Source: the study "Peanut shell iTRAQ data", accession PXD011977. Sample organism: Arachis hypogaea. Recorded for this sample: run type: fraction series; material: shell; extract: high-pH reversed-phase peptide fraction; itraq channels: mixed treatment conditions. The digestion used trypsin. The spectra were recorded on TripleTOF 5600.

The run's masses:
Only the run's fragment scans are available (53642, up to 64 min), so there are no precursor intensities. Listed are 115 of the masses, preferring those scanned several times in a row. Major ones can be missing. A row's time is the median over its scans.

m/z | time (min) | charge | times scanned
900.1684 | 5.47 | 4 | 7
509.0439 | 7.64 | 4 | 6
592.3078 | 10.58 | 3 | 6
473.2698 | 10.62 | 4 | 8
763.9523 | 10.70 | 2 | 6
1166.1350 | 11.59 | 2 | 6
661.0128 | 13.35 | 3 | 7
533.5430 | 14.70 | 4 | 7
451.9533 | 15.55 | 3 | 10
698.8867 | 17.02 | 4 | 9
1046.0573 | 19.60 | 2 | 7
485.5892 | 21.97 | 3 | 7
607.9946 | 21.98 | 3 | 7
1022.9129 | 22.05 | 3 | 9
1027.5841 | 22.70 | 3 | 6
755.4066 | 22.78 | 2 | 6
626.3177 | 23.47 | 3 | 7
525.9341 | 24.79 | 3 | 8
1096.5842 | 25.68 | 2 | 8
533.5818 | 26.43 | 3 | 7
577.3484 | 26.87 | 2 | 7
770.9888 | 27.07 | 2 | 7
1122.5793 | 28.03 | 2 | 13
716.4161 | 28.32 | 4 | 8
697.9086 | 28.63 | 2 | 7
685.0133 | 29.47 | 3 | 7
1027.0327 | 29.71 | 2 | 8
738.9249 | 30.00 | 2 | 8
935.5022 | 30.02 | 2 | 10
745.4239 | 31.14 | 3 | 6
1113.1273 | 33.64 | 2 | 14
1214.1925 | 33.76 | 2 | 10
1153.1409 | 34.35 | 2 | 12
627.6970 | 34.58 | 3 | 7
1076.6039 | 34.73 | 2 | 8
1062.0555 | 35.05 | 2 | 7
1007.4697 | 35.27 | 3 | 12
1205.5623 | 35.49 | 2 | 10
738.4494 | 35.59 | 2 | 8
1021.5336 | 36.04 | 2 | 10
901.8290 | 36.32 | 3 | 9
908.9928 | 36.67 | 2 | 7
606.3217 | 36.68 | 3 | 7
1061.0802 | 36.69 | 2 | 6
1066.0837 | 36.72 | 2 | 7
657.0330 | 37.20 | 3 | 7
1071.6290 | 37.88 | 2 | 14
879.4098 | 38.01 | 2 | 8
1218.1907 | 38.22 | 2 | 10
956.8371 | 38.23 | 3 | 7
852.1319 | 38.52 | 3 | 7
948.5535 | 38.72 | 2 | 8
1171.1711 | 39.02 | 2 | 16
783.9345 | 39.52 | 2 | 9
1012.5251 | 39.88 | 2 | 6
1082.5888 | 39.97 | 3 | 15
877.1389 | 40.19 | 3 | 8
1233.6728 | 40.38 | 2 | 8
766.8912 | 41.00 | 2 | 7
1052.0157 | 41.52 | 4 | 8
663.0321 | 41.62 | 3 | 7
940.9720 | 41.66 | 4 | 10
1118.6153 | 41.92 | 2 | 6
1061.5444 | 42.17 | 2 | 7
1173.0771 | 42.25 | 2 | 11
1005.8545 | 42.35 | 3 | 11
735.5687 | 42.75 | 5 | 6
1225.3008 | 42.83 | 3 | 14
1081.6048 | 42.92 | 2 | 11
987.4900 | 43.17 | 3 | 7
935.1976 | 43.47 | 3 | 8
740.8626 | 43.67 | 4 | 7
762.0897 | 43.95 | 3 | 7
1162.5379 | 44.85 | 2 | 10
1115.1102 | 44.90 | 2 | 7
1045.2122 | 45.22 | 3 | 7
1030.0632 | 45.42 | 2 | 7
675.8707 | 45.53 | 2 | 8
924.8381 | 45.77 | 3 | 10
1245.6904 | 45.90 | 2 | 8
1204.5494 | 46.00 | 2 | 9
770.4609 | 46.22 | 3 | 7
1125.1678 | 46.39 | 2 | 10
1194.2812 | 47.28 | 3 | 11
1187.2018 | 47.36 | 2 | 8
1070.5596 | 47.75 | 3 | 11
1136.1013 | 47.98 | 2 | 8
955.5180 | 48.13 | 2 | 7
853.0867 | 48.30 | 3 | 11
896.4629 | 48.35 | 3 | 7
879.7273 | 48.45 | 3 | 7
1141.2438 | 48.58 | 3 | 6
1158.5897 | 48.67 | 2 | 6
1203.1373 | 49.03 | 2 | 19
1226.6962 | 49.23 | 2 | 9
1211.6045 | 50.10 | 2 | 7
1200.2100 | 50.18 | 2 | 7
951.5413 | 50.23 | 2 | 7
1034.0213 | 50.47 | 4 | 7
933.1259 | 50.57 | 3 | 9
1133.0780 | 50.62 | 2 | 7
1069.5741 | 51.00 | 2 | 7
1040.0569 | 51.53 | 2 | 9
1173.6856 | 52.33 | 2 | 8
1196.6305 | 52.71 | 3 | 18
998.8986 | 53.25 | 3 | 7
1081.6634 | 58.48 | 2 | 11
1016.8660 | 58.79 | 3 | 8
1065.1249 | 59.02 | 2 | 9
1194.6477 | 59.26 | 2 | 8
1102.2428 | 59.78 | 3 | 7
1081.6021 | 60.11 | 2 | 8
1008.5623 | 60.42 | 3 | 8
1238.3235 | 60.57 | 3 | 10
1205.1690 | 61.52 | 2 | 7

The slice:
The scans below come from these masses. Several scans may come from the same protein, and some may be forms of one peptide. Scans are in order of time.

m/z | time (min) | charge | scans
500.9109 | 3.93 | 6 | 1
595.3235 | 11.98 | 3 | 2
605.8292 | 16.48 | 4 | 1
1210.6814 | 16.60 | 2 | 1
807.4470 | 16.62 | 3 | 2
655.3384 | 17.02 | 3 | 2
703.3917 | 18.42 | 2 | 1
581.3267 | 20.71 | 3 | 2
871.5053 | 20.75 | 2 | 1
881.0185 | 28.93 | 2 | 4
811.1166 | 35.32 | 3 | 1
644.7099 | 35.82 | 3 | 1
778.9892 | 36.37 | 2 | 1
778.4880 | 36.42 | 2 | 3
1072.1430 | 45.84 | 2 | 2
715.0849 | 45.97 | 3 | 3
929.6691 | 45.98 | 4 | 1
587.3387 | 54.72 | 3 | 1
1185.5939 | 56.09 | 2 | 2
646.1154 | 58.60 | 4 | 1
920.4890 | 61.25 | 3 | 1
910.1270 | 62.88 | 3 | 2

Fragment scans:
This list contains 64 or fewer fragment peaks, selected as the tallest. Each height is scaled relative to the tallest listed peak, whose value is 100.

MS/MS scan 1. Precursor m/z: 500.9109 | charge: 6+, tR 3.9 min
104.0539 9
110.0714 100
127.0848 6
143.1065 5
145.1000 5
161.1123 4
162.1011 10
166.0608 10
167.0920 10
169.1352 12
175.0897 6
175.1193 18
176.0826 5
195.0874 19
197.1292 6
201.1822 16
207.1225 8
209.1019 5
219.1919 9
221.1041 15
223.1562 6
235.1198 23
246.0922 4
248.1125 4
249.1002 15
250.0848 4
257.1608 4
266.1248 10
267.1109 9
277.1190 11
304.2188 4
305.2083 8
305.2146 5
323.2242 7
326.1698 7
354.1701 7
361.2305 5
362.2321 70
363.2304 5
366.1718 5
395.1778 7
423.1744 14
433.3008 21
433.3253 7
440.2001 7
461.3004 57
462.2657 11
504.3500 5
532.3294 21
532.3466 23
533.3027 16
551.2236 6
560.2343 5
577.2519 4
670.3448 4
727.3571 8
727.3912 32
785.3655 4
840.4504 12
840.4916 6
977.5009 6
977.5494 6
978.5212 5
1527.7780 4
Rank 1: [iTRAQ8plex]-GVAMNPVEHPHGGGNHQHIGHASTVR - 90%
Assigned peaks: {"175.1193": "y1", "462.2657": "y4", "533.3027": "y5", "727.3912": "y7", "1527.7780": "y15", "362.2321": "b1", "461.3004": "b2", "532.3466": "b3", "257.1608": "y2-NH3", "670.3448": "y12-NH3++", "727.3571": "y14-NH3++", "433.3008": "a2", "504.3500": "a3", "167.0920": "int. HG-CO", "169.1352": "int. PV-CO", "195.0874": "int. HG", "197.1292": "int. PV", "207.1225": "int. HP-CO", "209.1019": "int. HA", "235.1198": "int. HP", "246.0922": "int. MN", "249.1002": "int. EH-H2O", "266.1248": "int. HQ", "267.1109": "int. EH", "326.1698": "int. PVE", "104.0539": "imm(M)", "110.0714": "imm(H)", "305.2146": "whole tag"}

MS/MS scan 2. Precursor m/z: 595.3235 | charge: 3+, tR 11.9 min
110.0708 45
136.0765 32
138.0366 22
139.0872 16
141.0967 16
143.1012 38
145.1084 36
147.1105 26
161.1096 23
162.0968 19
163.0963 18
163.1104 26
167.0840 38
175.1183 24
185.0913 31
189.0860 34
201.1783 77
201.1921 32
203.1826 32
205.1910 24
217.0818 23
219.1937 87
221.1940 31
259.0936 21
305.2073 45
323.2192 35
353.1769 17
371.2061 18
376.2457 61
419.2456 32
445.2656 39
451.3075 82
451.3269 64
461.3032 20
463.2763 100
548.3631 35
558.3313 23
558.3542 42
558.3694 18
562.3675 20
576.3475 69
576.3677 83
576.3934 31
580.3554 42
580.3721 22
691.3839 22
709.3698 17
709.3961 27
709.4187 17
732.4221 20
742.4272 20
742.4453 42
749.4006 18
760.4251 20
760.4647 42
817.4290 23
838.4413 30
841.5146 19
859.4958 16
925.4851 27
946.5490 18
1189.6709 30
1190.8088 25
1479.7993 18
Rank 1: [iTRAQ8plex]-ASLPSVSEEEK[iTRAQ8plex] - 99%
Assigned peaks: {"451.3269": "y1", "580.3554": "y2", "709.3961": "y3", "838.4413": "y4", "925.4851": "y5", "376.2457": "b1", "463.2763": "b2", "576.3677": "b3", "760.4647": "b5", "946.5490": "b7", "691.3839": "y3-H2O", "445.2656": "b2-H2O", "558.3542": "b3-H2O", "742.4453": "b5-H2O", "841.5146": "b6-H2O", "548.3631": "a3"}

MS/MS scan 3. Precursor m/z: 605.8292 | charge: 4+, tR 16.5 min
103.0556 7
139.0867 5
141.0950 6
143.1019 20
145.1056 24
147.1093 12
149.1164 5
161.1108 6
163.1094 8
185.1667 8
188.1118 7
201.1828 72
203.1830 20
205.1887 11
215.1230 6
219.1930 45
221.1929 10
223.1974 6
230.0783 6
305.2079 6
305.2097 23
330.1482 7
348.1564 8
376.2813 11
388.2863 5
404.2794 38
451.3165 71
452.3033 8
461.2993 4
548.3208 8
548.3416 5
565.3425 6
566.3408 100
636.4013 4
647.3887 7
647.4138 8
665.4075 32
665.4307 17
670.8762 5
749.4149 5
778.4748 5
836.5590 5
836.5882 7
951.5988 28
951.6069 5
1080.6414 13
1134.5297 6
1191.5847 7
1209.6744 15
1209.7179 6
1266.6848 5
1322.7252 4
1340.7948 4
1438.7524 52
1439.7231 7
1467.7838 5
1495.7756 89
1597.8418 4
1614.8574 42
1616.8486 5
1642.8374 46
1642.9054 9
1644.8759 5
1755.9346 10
Rank 1: [iTRAQ8plex]-VK[iTRAQ8plex]DEEGGDGFLVDK[iTRAQ8plex] - 99%
Assigned peaks: {"451.3165": "y1", "566.3408": "y2", "665.4075": "y3", "404.2794": "b1", "836.5882": "b2", "951.6069": "b3", "1080.6414": "b4", "1209.6744": "b5", "1266.6848": "b6", "1438.7524": "b8", "1495.7756": "b9", "1642.8374": "b10", "1755.9346": "b11", "548.3208": "y2-H2O", "647.3887": "y3-H2O", "376.2813": "a1", "1467.7838": "a9", "1614.8574": "a10", "305.2097": "whole tag"}

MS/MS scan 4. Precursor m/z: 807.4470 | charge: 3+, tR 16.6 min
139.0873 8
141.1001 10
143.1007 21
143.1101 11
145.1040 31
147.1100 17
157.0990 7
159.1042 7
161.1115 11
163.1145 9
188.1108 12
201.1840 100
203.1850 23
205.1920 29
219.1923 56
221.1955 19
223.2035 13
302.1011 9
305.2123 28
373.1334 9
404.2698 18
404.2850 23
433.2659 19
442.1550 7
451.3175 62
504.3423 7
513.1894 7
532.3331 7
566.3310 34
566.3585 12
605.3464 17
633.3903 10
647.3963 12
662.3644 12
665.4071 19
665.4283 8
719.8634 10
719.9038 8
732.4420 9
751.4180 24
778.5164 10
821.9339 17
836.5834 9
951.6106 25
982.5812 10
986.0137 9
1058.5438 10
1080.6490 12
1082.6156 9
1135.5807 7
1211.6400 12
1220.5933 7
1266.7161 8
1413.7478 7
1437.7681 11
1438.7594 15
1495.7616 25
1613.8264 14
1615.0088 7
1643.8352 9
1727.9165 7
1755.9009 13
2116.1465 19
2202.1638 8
Same neutral mass as scan 3, at another charge and at about the same time. The peaks in common include scan 3's b1, b2, b3, b4, b8, b9, y1 and y3.
Rank 1: [iTRAQ8plex]-VK[iTRAQ8plex]DEEGGDGFLVDK[iTRAQ8plex] - 99%
Assigned peaks: {"451.3175": "y1", "665.4071": "y3", "982.5812": "y6", "1211.6400": "y9", "404.2850": "b1", "836.5834": "b2", "951.6106": "b3", "1080.6490": "b4", "605.3464": "b5++", "1266.7161": "b6", "662.3644": "b7++", "1438.7594": "b8", "1495.7616": "b9", "821.9339": "b10++", "647.3963": "y3-H2O", "373.1334": "int. EEGG", "305.2123": "whole tag"}

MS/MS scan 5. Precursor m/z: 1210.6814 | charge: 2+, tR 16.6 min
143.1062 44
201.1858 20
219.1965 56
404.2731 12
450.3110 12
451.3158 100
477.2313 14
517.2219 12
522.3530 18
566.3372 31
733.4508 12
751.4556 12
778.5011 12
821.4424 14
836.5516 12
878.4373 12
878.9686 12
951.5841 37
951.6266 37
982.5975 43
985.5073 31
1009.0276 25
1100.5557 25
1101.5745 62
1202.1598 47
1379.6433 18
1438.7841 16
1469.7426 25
The same neutral mass as scan 4, in a different charge state and at about the same time. Shared peaks include scan 4's b3, b8, y1 and y6.
Rank 1: [iTRAQ8plex]-VK[iTRAQ8plex]DEEGGDGFLVDK[iTRAQ8plex] - 90%
Assigned peaks: {"451.3158": "y1", "566.3372": "y2", "778.5011": "y4", "982.5975": "y6", "1469.7426": "y11", "1009.0276": "y13++", "404.2731": "b1", "951.6266": "b3", "1438.7841": "b8", "985.5073": "b13++", "1202.1598": "p-NH3++"}

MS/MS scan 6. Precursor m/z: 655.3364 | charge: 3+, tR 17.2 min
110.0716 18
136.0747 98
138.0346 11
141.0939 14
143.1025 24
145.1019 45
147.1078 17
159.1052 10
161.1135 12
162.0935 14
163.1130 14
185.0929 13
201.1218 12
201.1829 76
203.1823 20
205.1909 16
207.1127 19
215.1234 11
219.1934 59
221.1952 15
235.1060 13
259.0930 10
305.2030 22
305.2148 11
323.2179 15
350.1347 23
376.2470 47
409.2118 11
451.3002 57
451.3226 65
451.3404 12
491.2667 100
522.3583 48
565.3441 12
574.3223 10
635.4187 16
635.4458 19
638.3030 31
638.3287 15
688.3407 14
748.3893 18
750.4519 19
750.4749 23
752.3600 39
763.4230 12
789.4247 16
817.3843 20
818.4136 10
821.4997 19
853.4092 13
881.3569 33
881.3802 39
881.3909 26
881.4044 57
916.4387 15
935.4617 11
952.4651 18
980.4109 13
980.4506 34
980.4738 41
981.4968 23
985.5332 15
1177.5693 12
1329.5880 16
Rank 1: [iTRAQ8plex]-ADM[Oxidation]NEVYADLAK[iTRAQ8plex] - 99%
Assigned peaks: {"451.3226": "y1", "522.3583": "y2", "635.4458": "y3", "750.4749": "y4", "821.4997": "y5", "376.2470": "b1", "638.3030": "b3", "752.3600": "b4", "881.3909": "b5", "980.4738": "b6", "1329.5880": "b9", "853.4092": "a5", "350.1347": "int. YAD", "136.0747": "imm(Y)", "305.2148": "whole tag"}

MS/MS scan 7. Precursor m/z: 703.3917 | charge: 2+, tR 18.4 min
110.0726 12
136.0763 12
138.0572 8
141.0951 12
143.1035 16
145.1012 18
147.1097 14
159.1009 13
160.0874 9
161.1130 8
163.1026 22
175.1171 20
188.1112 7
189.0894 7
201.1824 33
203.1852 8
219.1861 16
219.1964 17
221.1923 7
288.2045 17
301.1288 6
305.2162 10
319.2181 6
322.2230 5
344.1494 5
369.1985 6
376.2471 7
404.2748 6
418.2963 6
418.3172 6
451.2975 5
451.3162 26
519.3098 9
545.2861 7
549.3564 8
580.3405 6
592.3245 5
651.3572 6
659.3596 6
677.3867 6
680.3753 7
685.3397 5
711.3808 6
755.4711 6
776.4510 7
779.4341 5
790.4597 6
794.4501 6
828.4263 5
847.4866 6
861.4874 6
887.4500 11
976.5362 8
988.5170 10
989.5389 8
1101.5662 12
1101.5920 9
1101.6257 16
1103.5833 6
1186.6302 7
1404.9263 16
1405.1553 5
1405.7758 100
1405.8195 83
Rank 1: [iTRAQ8plex]-LTHVYAELR - 90%
Assigned peaks: {"175.1171": "y1", "288.2045": "y2", "651.3572": "y5", "988.5170": "y8", "418.2963": "b1", "755.4711": "b4", "110.0726": "imm(H)", "136.0763": "imm(Y)"}

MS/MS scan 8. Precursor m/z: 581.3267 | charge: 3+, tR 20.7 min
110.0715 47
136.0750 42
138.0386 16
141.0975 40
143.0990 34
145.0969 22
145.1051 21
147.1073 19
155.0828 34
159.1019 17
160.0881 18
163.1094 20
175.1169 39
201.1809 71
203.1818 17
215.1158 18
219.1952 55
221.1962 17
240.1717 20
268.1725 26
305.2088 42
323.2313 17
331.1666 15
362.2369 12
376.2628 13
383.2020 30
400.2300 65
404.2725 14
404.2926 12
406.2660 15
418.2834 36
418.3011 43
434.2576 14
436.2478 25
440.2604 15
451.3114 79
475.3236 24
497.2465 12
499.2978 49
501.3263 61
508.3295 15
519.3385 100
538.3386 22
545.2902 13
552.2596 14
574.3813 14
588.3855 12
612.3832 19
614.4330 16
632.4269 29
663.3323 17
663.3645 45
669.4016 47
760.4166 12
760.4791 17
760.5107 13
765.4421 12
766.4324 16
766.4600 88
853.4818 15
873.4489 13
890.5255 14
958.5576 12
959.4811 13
Rank 1: [iTRAQ8plex]-LTLQESPGIVPAGR - 99%
Assigned peaks: {"175.1169": "y1", "400.2300": "y4", "499.2978": "y5", "612.3832": "y6", "669.4016": "y7", "766.4600": "y8", "853.4818": "y9", "418.3011": "b1", "519.3385": "b2", "632.4269": "b3", "760.4791": "b4", "215.1158": "y2-NH3", "383.2020": "y4-NH3", "501.3263": "b2-H2O", "958.5576": "b6-H2O"}

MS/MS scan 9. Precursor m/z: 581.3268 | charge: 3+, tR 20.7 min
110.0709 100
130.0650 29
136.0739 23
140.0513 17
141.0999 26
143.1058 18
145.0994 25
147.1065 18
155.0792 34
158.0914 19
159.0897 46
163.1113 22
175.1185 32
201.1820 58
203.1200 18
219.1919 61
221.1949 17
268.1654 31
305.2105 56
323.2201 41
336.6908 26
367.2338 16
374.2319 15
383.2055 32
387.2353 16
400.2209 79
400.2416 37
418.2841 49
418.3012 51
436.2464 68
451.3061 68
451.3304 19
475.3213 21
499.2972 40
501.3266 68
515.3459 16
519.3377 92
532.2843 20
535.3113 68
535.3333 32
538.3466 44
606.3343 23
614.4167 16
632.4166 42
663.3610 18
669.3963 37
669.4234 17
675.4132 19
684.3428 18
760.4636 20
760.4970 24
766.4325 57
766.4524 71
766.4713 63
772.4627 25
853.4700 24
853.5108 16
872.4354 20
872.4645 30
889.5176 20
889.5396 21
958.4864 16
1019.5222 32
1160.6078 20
The same precursor as scan 8 and at about the same time. The peaks in common include that scan's b1, b2, b3, b4, y1, y5, y7 and y8.
Rank 1: [iTRAQ8plex]-LTLQESPGIVPAGR - 99%
Assigned peaks: {"175.1185": "y1", "499.2972": "y5", "669.3963": "y7", "766.4524": "y8", "418.3012": "b1", "519.3377": "b2", "632.4166": "b3", "760.4970": "b4", "889.5396": "b5", "158.0914": "y1-NH3", "383.2055": "y4-NH3", "501.3266": "b2-H2O", "614.4167": "b3-H2O", "268.1654": "int. PGI", "367.2338": "int. PGIV", "305.2105": "whole tag"}

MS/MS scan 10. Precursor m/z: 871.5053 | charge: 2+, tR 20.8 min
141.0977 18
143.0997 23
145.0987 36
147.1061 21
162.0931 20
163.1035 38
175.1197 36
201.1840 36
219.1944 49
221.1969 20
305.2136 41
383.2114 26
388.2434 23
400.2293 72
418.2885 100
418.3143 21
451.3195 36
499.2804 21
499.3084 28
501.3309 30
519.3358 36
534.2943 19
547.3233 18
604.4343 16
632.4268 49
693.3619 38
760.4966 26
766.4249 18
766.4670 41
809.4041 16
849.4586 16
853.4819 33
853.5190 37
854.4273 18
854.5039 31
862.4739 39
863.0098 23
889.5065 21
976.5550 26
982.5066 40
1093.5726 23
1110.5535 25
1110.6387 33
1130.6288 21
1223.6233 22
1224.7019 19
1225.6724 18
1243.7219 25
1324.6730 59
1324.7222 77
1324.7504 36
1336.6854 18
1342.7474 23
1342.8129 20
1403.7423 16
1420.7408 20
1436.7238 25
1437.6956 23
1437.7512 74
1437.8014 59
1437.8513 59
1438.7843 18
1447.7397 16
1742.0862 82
The same neutral mass as scan 9, at another charge and at about the same time. The peaks in common include scan 9's b2, b3, b4, y1, y5 and y8.
Rank 1: [iTRAQ8plex]-LTLQESPGIVPAGR - 99%
Assigned peaks: {"175.1197": "y1", "400.2293": "y4", "499.3084": "y5", "766.4670": "y8", "853.4819": "y9", "1324.7222": "y13", "418.2885": "b1", "519.3358": "b2", "632.4268": "b3", "760.4966": "b4", "976.5550": "b6", "1130.6288": "b8", "1243.7219": "b9", "1342.8129": "b10", "383.2114": "y4-NH3", "1093.5726": "y11-NH3", "501.3309": "b2-H2O", "604.4343": "a3", "863.0098": "p-NH3++", "305.2136": "whole tag"}

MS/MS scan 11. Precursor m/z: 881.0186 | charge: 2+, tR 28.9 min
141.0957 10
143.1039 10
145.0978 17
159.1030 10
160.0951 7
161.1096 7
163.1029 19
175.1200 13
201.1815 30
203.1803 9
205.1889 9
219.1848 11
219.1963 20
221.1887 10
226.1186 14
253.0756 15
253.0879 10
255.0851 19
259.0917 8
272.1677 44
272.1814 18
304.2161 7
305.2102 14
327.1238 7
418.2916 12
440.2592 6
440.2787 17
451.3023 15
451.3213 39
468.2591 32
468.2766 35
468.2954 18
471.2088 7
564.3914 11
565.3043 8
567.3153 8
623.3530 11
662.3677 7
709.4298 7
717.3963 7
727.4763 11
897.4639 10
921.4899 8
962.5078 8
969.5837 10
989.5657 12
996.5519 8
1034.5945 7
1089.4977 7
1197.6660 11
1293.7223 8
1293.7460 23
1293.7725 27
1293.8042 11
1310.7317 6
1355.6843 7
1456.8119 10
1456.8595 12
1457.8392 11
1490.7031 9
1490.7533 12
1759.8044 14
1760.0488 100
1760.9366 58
Rank 1: [iTRAQ8plex]-YPQVELYLK[iTRAQ8plex] - 65% / [iTRAQ8plex]-YPQVEIYLK[iTRAQ8plex] - 30%
Leucine and isoleucine cannot be told apart here.
Assigned peaks under the best match: {"451.3213": "y1", "564.3914": "y2", "727.4763": "y3", "969.5837": "y5", "1293.7725": "y8", "468.2766": "b1", "921.4899": "b5", "1034.5945": "b6", "1197.6660": "b7", "1310.7317": "b8", "1293.7223": "b8-NH3", "440.2787": "a1"}

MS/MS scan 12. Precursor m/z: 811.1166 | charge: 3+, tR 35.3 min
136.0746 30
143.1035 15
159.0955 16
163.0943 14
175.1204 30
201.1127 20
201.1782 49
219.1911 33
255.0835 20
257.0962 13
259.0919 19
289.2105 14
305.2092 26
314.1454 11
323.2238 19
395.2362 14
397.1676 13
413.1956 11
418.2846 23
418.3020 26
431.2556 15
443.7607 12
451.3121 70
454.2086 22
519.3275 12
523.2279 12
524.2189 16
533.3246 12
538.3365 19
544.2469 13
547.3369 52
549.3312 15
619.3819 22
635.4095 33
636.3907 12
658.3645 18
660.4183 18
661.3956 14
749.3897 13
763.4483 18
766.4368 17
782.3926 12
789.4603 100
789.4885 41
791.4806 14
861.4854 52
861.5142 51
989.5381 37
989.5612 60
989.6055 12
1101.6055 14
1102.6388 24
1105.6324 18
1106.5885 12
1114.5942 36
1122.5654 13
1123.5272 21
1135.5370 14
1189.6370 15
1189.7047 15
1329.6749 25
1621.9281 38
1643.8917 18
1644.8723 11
Rank 1: [iTRAQ8plex]-IEIEPPMQSLGAPEPLLHR - 99%
Assigned peaks: {"175.1204": "y1", "538.3365": "y4", "635.4095": "y5", "861.4854": "y7", "431.2556": "y7++", "989.5612": "y9", "1102.6388": "y10", "418.3020": "b1", "547.3369": "b2", "660.4183": "b3", "789.4603": "b4", "1114.5942": "b7", "454.2086": "int. PPMQ"}

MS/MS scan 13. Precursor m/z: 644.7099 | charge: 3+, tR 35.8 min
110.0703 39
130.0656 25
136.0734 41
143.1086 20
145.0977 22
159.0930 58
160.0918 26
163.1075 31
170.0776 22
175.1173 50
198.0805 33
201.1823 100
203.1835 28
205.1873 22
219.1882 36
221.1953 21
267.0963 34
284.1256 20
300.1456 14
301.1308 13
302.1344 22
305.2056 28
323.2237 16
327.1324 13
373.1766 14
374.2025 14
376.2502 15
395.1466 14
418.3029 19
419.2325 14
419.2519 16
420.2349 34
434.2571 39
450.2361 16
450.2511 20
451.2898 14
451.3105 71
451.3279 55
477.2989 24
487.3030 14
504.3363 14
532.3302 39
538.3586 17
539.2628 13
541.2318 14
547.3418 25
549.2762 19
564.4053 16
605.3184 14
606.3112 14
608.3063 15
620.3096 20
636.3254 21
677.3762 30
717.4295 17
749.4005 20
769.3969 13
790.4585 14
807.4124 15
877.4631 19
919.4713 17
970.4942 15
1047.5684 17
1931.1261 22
Rank 1: [iTRAQ8plex]-TAEAIEQILAHK[iTRAQ8plex] - 90%
Assigned peaks: {"451.3105": "y1", "477.2989": "b2", "677.3762": "b4", "790.4585": "b5", "1047.5684": "b7", "110.0703": "imm(H)"}

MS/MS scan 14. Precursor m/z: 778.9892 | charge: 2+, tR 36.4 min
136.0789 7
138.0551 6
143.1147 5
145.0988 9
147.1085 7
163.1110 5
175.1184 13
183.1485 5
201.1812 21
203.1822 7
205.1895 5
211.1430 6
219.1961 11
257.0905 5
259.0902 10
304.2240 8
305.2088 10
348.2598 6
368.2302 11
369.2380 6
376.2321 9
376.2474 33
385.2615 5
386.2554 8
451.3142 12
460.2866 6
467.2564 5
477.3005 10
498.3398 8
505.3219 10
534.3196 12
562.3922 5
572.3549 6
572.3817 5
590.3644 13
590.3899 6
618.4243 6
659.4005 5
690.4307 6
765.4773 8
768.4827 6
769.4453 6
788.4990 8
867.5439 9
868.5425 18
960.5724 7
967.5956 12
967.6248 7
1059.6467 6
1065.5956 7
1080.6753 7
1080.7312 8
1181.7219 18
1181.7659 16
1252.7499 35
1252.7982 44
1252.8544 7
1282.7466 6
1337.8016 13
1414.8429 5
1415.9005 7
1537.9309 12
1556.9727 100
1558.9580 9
Rank 1: no peptide assigned

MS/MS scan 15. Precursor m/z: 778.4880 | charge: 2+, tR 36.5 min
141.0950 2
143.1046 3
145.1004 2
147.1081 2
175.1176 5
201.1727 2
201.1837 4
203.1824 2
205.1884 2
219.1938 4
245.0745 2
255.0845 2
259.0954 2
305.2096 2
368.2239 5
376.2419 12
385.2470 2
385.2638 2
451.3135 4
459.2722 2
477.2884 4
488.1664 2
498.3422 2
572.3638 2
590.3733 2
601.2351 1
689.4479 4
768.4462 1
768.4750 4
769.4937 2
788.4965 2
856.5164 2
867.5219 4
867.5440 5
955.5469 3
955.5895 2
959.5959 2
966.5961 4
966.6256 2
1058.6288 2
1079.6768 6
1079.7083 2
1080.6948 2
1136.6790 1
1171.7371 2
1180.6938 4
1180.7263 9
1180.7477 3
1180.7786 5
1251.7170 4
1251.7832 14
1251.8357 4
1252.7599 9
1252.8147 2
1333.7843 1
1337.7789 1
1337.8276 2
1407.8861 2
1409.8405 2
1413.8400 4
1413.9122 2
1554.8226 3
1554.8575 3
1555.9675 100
Rank 1: [iTRAQ8plex]-ATLVVGNVLPLR - 99%
Assigned peaks: {"175.1176": "y1", "498.3422": "y4", "768.4750": "y7", "867.5440": "y8", "966.5961": "y9", "1079.7083": "y10", "1180.7477": "y11", "477.2884": "b2", "590.3733": "b3", "689.4479": "b4", "959.5959": "b7", "1171.7371": "b9", "368.2239": "y3-NH3", "572.3638": "b3-H2O", "1251.7832": "b10-NH3", "769.4937": "p-H2O++"}

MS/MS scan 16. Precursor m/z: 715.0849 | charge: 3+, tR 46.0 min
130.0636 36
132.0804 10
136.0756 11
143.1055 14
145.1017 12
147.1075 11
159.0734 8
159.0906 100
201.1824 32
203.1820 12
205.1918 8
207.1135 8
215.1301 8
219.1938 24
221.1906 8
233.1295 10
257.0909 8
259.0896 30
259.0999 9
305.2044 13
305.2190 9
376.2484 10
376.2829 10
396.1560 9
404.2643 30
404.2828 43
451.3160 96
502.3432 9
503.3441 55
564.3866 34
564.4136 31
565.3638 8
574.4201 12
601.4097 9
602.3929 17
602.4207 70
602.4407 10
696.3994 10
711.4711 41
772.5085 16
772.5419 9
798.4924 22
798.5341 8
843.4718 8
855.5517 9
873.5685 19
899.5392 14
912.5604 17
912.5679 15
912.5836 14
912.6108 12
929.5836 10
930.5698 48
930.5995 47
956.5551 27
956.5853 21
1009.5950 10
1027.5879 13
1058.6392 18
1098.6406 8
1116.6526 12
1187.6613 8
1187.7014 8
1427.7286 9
Rank 1: [iTRAQ8plex]-VVVLGTGWAGTSFLK[iTRAQ8plex] - 99%
Assigned peaks: {"451.3160": "y1", "711.4711": "y3", "798.4924": "y4", "899.5392": "y5", "956.5853": "y6", "404.2828": "b1", "503.3441": "b2", "602.4207": "b3", "772.5085": "b5", "873.5685": "b6", "930.5995": "b7", "1116.6526": "b8", "1187.7014": "b9", "1009.5950": "y7-H2O", "855.5517": "b6-H2O", "912.5836": "b7-H2O", "1098.6406": "b8-H2O", "376.2829": "a1", "574.4201": "a3", "159.0906": "imm(W)"}

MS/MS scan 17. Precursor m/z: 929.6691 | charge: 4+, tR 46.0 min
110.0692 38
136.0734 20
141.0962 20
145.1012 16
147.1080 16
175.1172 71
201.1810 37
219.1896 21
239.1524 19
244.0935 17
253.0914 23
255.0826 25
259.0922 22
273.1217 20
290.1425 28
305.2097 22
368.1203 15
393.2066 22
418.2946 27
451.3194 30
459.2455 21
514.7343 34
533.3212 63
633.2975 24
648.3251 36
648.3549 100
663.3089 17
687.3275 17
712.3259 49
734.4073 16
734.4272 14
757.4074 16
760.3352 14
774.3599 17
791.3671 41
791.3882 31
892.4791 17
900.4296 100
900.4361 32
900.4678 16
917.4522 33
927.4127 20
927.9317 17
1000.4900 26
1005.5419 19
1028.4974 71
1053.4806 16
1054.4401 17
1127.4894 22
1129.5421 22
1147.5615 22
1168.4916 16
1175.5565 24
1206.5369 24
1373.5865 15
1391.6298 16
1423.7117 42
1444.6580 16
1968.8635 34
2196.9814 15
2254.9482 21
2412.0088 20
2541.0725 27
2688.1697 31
Rank 1: [iTRAQ8plex]-LDDHDQFESAGLDDSVEDVRDFDQIMEDR - 99%
Assigned peaks: {"175.1172": "y1", "290.1425": "y2", "663.3089": "y5", "791.3671": "y6", "1053.4806": "y8", "1168.4916": "y9", "712.3259": "y11++", "927.4127": "y15++", "1968.8635": "y16", "2196.9814": "y18", "1127.4894": "y19++", "1206.5369": "y21++", "2541.0725": "y22", "2688.1697": "y23", "418.2946": "b1", "533.3212": "b2", "648.3549": "b3", "393.2066": "b4++", "900.4361": "b5", "1028.4974": "b6", "1175.5565": "b7", "1391.6298": "b9", "273.1217": "y2-NH3", "774.3599": "y6-NH3", "687.3275": "b9-H2O++", "1444.6580": "b10-H2O", "1000.4900": "a6", "1147.5615": "a7", "244.0935": "int. DQ", "253.0914": "int. DH", "368.1203": "int. DDH", "110.0692": "imm(H)", "305.2097": "whole tag"}

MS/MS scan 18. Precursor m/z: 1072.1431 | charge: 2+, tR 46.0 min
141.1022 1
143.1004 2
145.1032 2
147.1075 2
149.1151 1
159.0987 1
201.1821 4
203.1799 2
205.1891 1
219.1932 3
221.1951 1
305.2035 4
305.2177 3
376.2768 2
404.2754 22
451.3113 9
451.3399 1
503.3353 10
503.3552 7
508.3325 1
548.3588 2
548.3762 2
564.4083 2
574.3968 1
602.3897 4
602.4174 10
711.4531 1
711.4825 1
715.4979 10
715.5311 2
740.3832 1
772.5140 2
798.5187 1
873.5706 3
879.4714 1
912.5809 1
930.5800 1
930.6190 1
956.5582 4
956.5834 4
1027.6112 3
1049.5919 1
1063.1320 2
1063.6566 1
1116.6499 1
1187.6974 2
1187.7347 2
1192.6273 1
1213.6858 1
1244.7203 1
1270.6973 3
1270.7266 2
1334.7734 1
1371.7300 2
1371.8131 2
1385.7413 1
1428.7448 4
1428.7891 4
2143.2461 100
The same neutral mass as scan 16, in a different charge state and at about the same time. Shared peaks include that scan's b5, b6, b7, b8, b9, y1, y3 and y6.
Rank 1: [iTRAQ8plex]-VVVLGTGWAGTSFLK[iTRAQ8plex] - 99%
Assigned peaks: {"451.3113": "y1", "564.4083": "y2", "711.4825": "y3", "956.5834": "y6", "1027.6112": "y7", "1213.6858": "y8", "1270.6973": "y9", "1371.7300": "y10", "1428.7891": "y11", "404.2754": "b1", "503.3552": "b2", "602.4174": "b3", "715.4979": "b4", "772.5140": "b5", "873.5706": "b6", "930.5800": "b7", "1116.6499": "b8", "1187.6974": "b9", "1244.7203": "b10", "912.5809": "b7-H2O", "376.2768": "a1", "1063.1320": "p-H2O++"}

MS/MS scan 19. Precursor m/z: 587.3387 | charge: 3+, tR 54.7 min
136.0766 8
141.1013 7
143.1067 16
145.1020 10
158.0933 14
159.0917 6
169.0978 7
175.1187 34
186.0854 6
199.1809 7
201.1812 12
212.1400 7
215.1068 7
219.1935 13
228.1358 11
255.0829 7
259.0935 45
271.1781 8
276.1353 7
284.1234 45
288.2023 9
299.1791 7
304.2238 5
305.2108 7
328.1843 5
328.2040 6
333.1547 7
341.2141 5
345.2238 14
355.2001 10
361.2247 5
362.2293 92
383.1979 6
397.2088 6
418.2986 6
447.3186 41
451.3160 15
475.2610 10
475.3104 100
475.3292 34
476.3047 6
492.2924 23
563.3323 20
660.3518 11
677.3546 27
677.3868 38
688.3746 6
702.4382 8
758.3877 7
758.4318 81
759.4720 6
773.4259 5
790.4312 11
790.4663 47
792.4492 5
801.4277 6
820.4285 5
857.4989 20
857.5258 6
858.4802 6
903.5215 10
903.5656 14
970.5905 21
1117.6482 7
Rank 1: [iTRAQ8plex]-GIPADVLINAFGLR - 99%
Assigned peaks: {"175.1187": "y1", "288.2023": "y2", "345.2238": "y3", "492.2924": "y4", "563.3323": "y5", "790.4663": "y7", "1117.6482": "y10", "362.2293": "b1", "475.3104": "b2", "758.4318": "b5", "857.4989": "b6", "970.5905": "b7", "158.0933": "y1-NH3", "271.1781": "y2-NH3", "328.2040": "y3-NH3", "475.2610": "y4-NH3", "660.3518": "y6-NH3", "773.4259": "y7-NH3", "447.3186": "a2", "141.1013": "int. PA-CO", "169.0978": "int. PA", "186.0854": "int. NA", "228.1358": "int. IN", "276.1353": "int. AFG", "284.1234": "int. PAD", "328.1843": "int. DVL", "333.1547": "int. NAF", "397.2088": "int. IPAD", "305.2108": "whole tag"}

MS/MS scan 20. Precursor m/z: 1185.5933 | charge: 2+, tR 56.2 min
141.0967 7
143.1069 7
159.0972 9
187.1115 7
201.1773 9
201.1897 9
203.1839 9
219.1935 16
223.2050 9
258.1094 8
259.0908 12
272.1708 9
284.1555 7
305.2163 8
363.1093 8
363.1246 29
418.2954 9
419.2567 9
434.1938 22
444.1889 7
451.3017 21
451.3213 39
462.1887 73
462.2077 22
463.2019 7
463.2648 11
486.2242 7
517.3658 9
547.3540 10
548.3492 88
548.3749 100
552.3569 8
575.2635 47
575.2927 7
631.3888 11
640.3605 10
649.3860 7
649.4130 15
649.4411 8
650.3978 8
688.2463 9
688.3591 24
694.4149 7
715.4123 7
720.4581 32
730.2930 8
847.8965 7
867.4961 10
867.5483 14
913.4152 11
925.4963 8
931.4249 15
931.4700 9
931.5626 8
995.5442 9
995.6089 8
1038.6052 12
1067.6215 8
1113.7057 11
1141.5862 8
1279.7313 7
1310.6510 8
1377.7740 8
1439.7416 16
Rank 1: no reliable match

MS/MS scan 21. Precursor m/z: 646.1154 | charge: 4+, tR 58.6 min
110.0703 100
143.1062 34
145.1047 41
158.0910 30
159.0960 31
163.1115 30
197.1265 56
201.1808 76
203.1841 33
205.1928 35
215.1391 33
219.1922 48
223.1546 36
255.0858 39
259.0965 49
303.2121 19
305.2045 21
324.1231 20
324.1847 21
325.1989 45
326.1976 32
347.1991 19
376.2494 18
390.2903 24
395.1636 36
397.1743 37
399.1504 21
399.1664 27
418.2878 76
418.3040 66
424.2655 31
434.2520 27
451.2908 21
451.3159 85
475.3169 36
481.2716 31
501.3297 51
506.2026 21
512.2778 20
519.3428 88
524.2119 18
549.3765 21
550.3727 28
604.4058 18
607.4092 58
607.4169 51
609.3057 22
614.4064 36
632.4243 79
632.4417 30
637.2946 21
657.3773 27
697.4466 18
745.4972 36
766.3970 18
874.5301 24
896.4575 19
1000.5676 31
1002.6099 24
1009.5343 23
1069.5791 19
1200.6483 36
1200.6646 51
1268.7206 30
Rank 1: [iTRAQ8plex]-ITLLEAGEHILSMFDK[iTRAQ8plex]R - 99%
Assigned peaks: {"607.4169": "y2", "1200.6646": "y7", "657.3773": "y8++", "519.3428": "b2", "632.4243": "b3", "1002.6099": "b7", "1268.7206": "b9", "158.0910": "y1-NH3", "1069.5791": "y6-H2O", "501.3297": "b2-H2O", "614.4064": "b3-H2O", "395.1636": "int. AGEH", "110.0703": "imm(H)"}

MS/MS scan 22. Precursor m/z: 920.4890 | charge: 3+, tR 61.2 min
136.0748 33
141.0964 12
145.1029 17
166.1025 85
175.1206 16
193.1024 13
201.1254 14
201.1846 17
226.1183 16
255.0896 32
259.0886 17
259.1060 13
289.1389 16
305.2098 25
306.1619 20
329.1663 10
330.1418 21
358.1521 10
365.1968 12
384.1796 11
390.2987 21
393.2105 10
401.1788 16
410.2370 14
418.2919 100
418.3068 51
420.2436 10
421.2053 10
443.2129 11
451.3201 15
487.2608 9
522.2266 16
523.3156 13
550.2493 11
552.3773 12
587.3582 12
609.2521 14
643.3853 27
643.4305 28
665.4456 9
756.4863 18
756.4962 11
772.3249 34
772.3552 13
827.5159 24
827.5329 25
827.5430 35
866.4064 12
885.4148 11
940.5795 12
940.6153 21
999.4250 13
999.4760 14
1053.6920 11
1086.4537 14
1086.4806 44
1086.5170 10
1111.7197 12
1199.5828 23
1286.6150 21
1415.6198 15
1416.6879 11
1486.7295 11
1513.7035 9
Rank 1: [iTRAQ8plex]-IPQLAIIGYAESLSNLYSSEMR - 99%
Assigned peaks: {"175.1206": "y1", "306.1619": "y2", "522.2266": "y4", "772.3249": "y6", "885.4148": "y7", "443.2129": "y7++", "999.4760": "y8", "1086.4806": "y9", "1199.5828": "y10", "1286.6150": "y11", "1415.6198": "y12", "418.2919": "b1", "756.4962": "b4", "827.5329": "b5", "940.6153": "b6", "1053.6920": "b7", "390.2987": "a1", "136.0748": "imm(Y)"}

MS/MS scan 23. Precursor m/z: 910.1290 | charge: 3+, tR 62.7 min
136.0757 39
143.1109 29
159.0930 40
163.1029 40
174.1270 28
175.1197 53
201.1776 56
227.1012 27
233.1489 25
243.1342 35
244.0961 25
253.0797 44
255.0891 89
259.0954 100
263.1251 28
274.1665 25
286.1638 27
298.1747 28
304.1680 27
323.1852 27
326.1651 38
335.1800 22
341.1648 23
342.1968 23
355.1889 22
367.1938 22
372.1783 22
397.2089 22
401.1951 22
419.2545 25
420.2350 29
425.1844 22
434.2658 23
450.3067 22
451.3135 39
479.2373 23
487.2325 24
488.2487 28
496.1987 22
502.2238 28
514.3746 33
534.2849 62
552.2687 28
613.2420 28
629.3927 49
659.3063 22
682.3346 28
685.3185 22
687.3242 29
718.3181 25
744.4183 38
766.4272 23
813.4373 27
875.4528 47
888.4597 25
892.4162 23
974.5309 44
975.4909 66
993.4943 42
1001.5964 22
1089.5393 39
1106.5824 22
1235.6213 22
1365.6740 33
Rank 1: [iTRAQ8plex]-N[Deamidated]NSGTLTLEEFQDVMDDILLR - 45% / [iTRAQ8plex]-N[Deamidated]NSGTLTIEEFQDVMDDILLR - 45% / [iTRAQ8plex]-NN[Deamidated]SGTLTLEEFQDVMDDILLR - 10%
Assigned peaks under the best match: {"175.1197": "y1", "514.3746": "y4", "629.3927": "y5", "744.4183": "y6", "875.4528": "y7", "974.5309": "y8", "1089.5393": "y9", "975.4909": "y16++", "420.2350": "b1", "534.2849": "b2", "993.4943": "b7", "1106.5824": "b8", "1235.6213": "b9", "342.1968": "int. DIL"}

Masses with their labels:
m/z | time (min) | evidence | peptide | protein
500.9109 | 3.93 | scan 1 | [iTRAQ8plex]-GVAMNPVEHPHGGGNHQHIGHASTVR | Uncharacterized protein (A0A444Z989)
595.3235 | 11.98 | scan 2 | [iTRAQ8plex]-ASLPSVSEEEK[iTRAQ8plex] | NADH:ubiquinone reductase (non-electrogenic) (A0A445E8H6)
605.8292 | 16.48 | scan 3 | [iTRAQ8plex]-VK[iTRAQ8plex]DEEGGDGFLVDK[iTRAQ8plex] | 6-phosphogluconate dehydrogenase, decarboxylating (A0A445DIG0)
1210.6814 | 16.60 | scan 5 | [iTRAQ8plex]-VK[iTRAQ8plex]DEEGGDGFLVDK[iTRAQ8plex] | 6-phosphogluconate dehydrogenase, decarboxylating (A0A445DIG0)
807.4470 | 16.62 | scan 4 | [iTRAQ8plex]-VK[iTRAQ8plex]DEEGGDGFLVDK[iTRAQ8plex] | 6-phosphogluconate dehydrogenase, decarboxylating (A0A445DIG0)
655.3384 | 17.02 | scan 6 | [iTRAQ8plex]-ADM[Oxidation]NEVYADLAK[iTRAQ8plex] | Alpha-galactosidase (A0A445B8K1)
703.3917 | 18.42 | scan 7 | [iTRAQ8plex]-LTHVYAELR | DNA replication licensing factor MCM2 (A0A445EM19)
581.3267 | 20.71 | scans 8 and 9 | [iTRAQ8plex]-LTLQESPGIVPAGR | DNA replication licensing factor MCM2 (A0A445EM19)
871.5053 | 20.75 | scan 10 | [iTRAQ8plex]-LTLQESPGIVPAGR | DNA replication licensing factor MCM2 (A0A445EM19)
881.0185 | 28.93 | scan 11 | [iTRAQ8plex]-YPQVELYLK[iTRAQ8plex] (I or L uncertain) | NADH:ubiquinone reductase (non-electrogenic) (A0A445E8H6)
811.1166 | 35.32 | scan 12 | [iTRAQ8plex]-IEIEPPMQSLGAPEPLLHR | Golgin candidate 6 (A0A444YYY1)
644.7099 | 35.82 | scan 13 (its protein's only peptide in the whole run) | [iTRAQ8plex]-TAEAIEQILAHK[iTRAQ8plex] | UDP-glucose 6-dehydrogenase (A0A445AZC5) (rests on one peptide)
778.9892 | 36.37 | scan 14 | unassigned | -
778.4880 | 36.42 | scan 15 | [iTRAQ8plex]-ATLVVGNVLPLR | Uncharacterized protein (A0A444Z989)
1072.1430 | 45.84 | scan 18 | [iTRAQ8plex]-VVVLGTGWAGTSFLK[iTRAQ8plex] | NADH:ubiquinone reductase (non-electrogenic) (A0A445E8H6)
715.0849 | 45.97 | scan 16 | [iTRAQ8plex]-VVVLGTGWAGTSFLK[iTRAQ8plex] | NADH:ubiquinone reductase (non-electrogenic) (A0A445E8H6)
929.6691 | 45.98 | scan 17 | [iTRAQ8plex]-LDDHDQFESAGLDDSVEDVRDFDQIMEDR | DNA replication licensing factor MCM2 (A0A445EM19)
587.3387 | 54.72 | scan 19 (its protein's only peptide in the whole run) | [iTRAQ8plex]-GIPADVLINAFGLR | Cupin type-1 domain-containing protein (A0A445AEY9) (rests on one peptide)
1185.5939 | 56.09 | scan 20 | unassigned | -
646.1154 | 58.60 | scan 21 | [iTRAQ8plex]-ITLLEAGEHILSMFDK[iTRAQ8plex]R | NADH:ubiquinone reductase (non-electrogenic) (A0A445E8H6)
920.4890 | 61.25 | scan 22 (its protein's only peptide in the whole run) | [iTRAQ8plex]-IPQLAIIGYAESLSNLYSSEMR | Flavin-containing monooxygenase (A0A445A0C7) (rests on one peptide)
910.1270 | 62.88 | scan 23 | [iTRAQ8plex]-N[Deamidated]NSGTLTLEEFQDVMDDILLR (site uncertain) | a variant or close relative of NADH:ubiquinone reductase (non-electrogenic) (A0A445E8H6)

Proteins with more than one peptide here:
- Scans 1 and 15: 2 peptides of Uncharacterized protein (Ahy_B05g079222, A0A444Z989). These scans cover residues 94-105 and 201-226 of its 261 residues.
- Scans 2, 11, 16, 18, 21 and 23: 5 peptides of NADH:ubiquinone reductase (non-electrogenic) (Ahy_A02g005816, A0A445E8H6) or of its close relatives.
- Scans 7, 8, 9, 10 and 17: 3 peptides of DNA replication licensing factor MCM2 (Ahy_A01g001093, A0A445EM19). These scans cover residues 76-104, 403-416 and 771-779 of its 936 residues.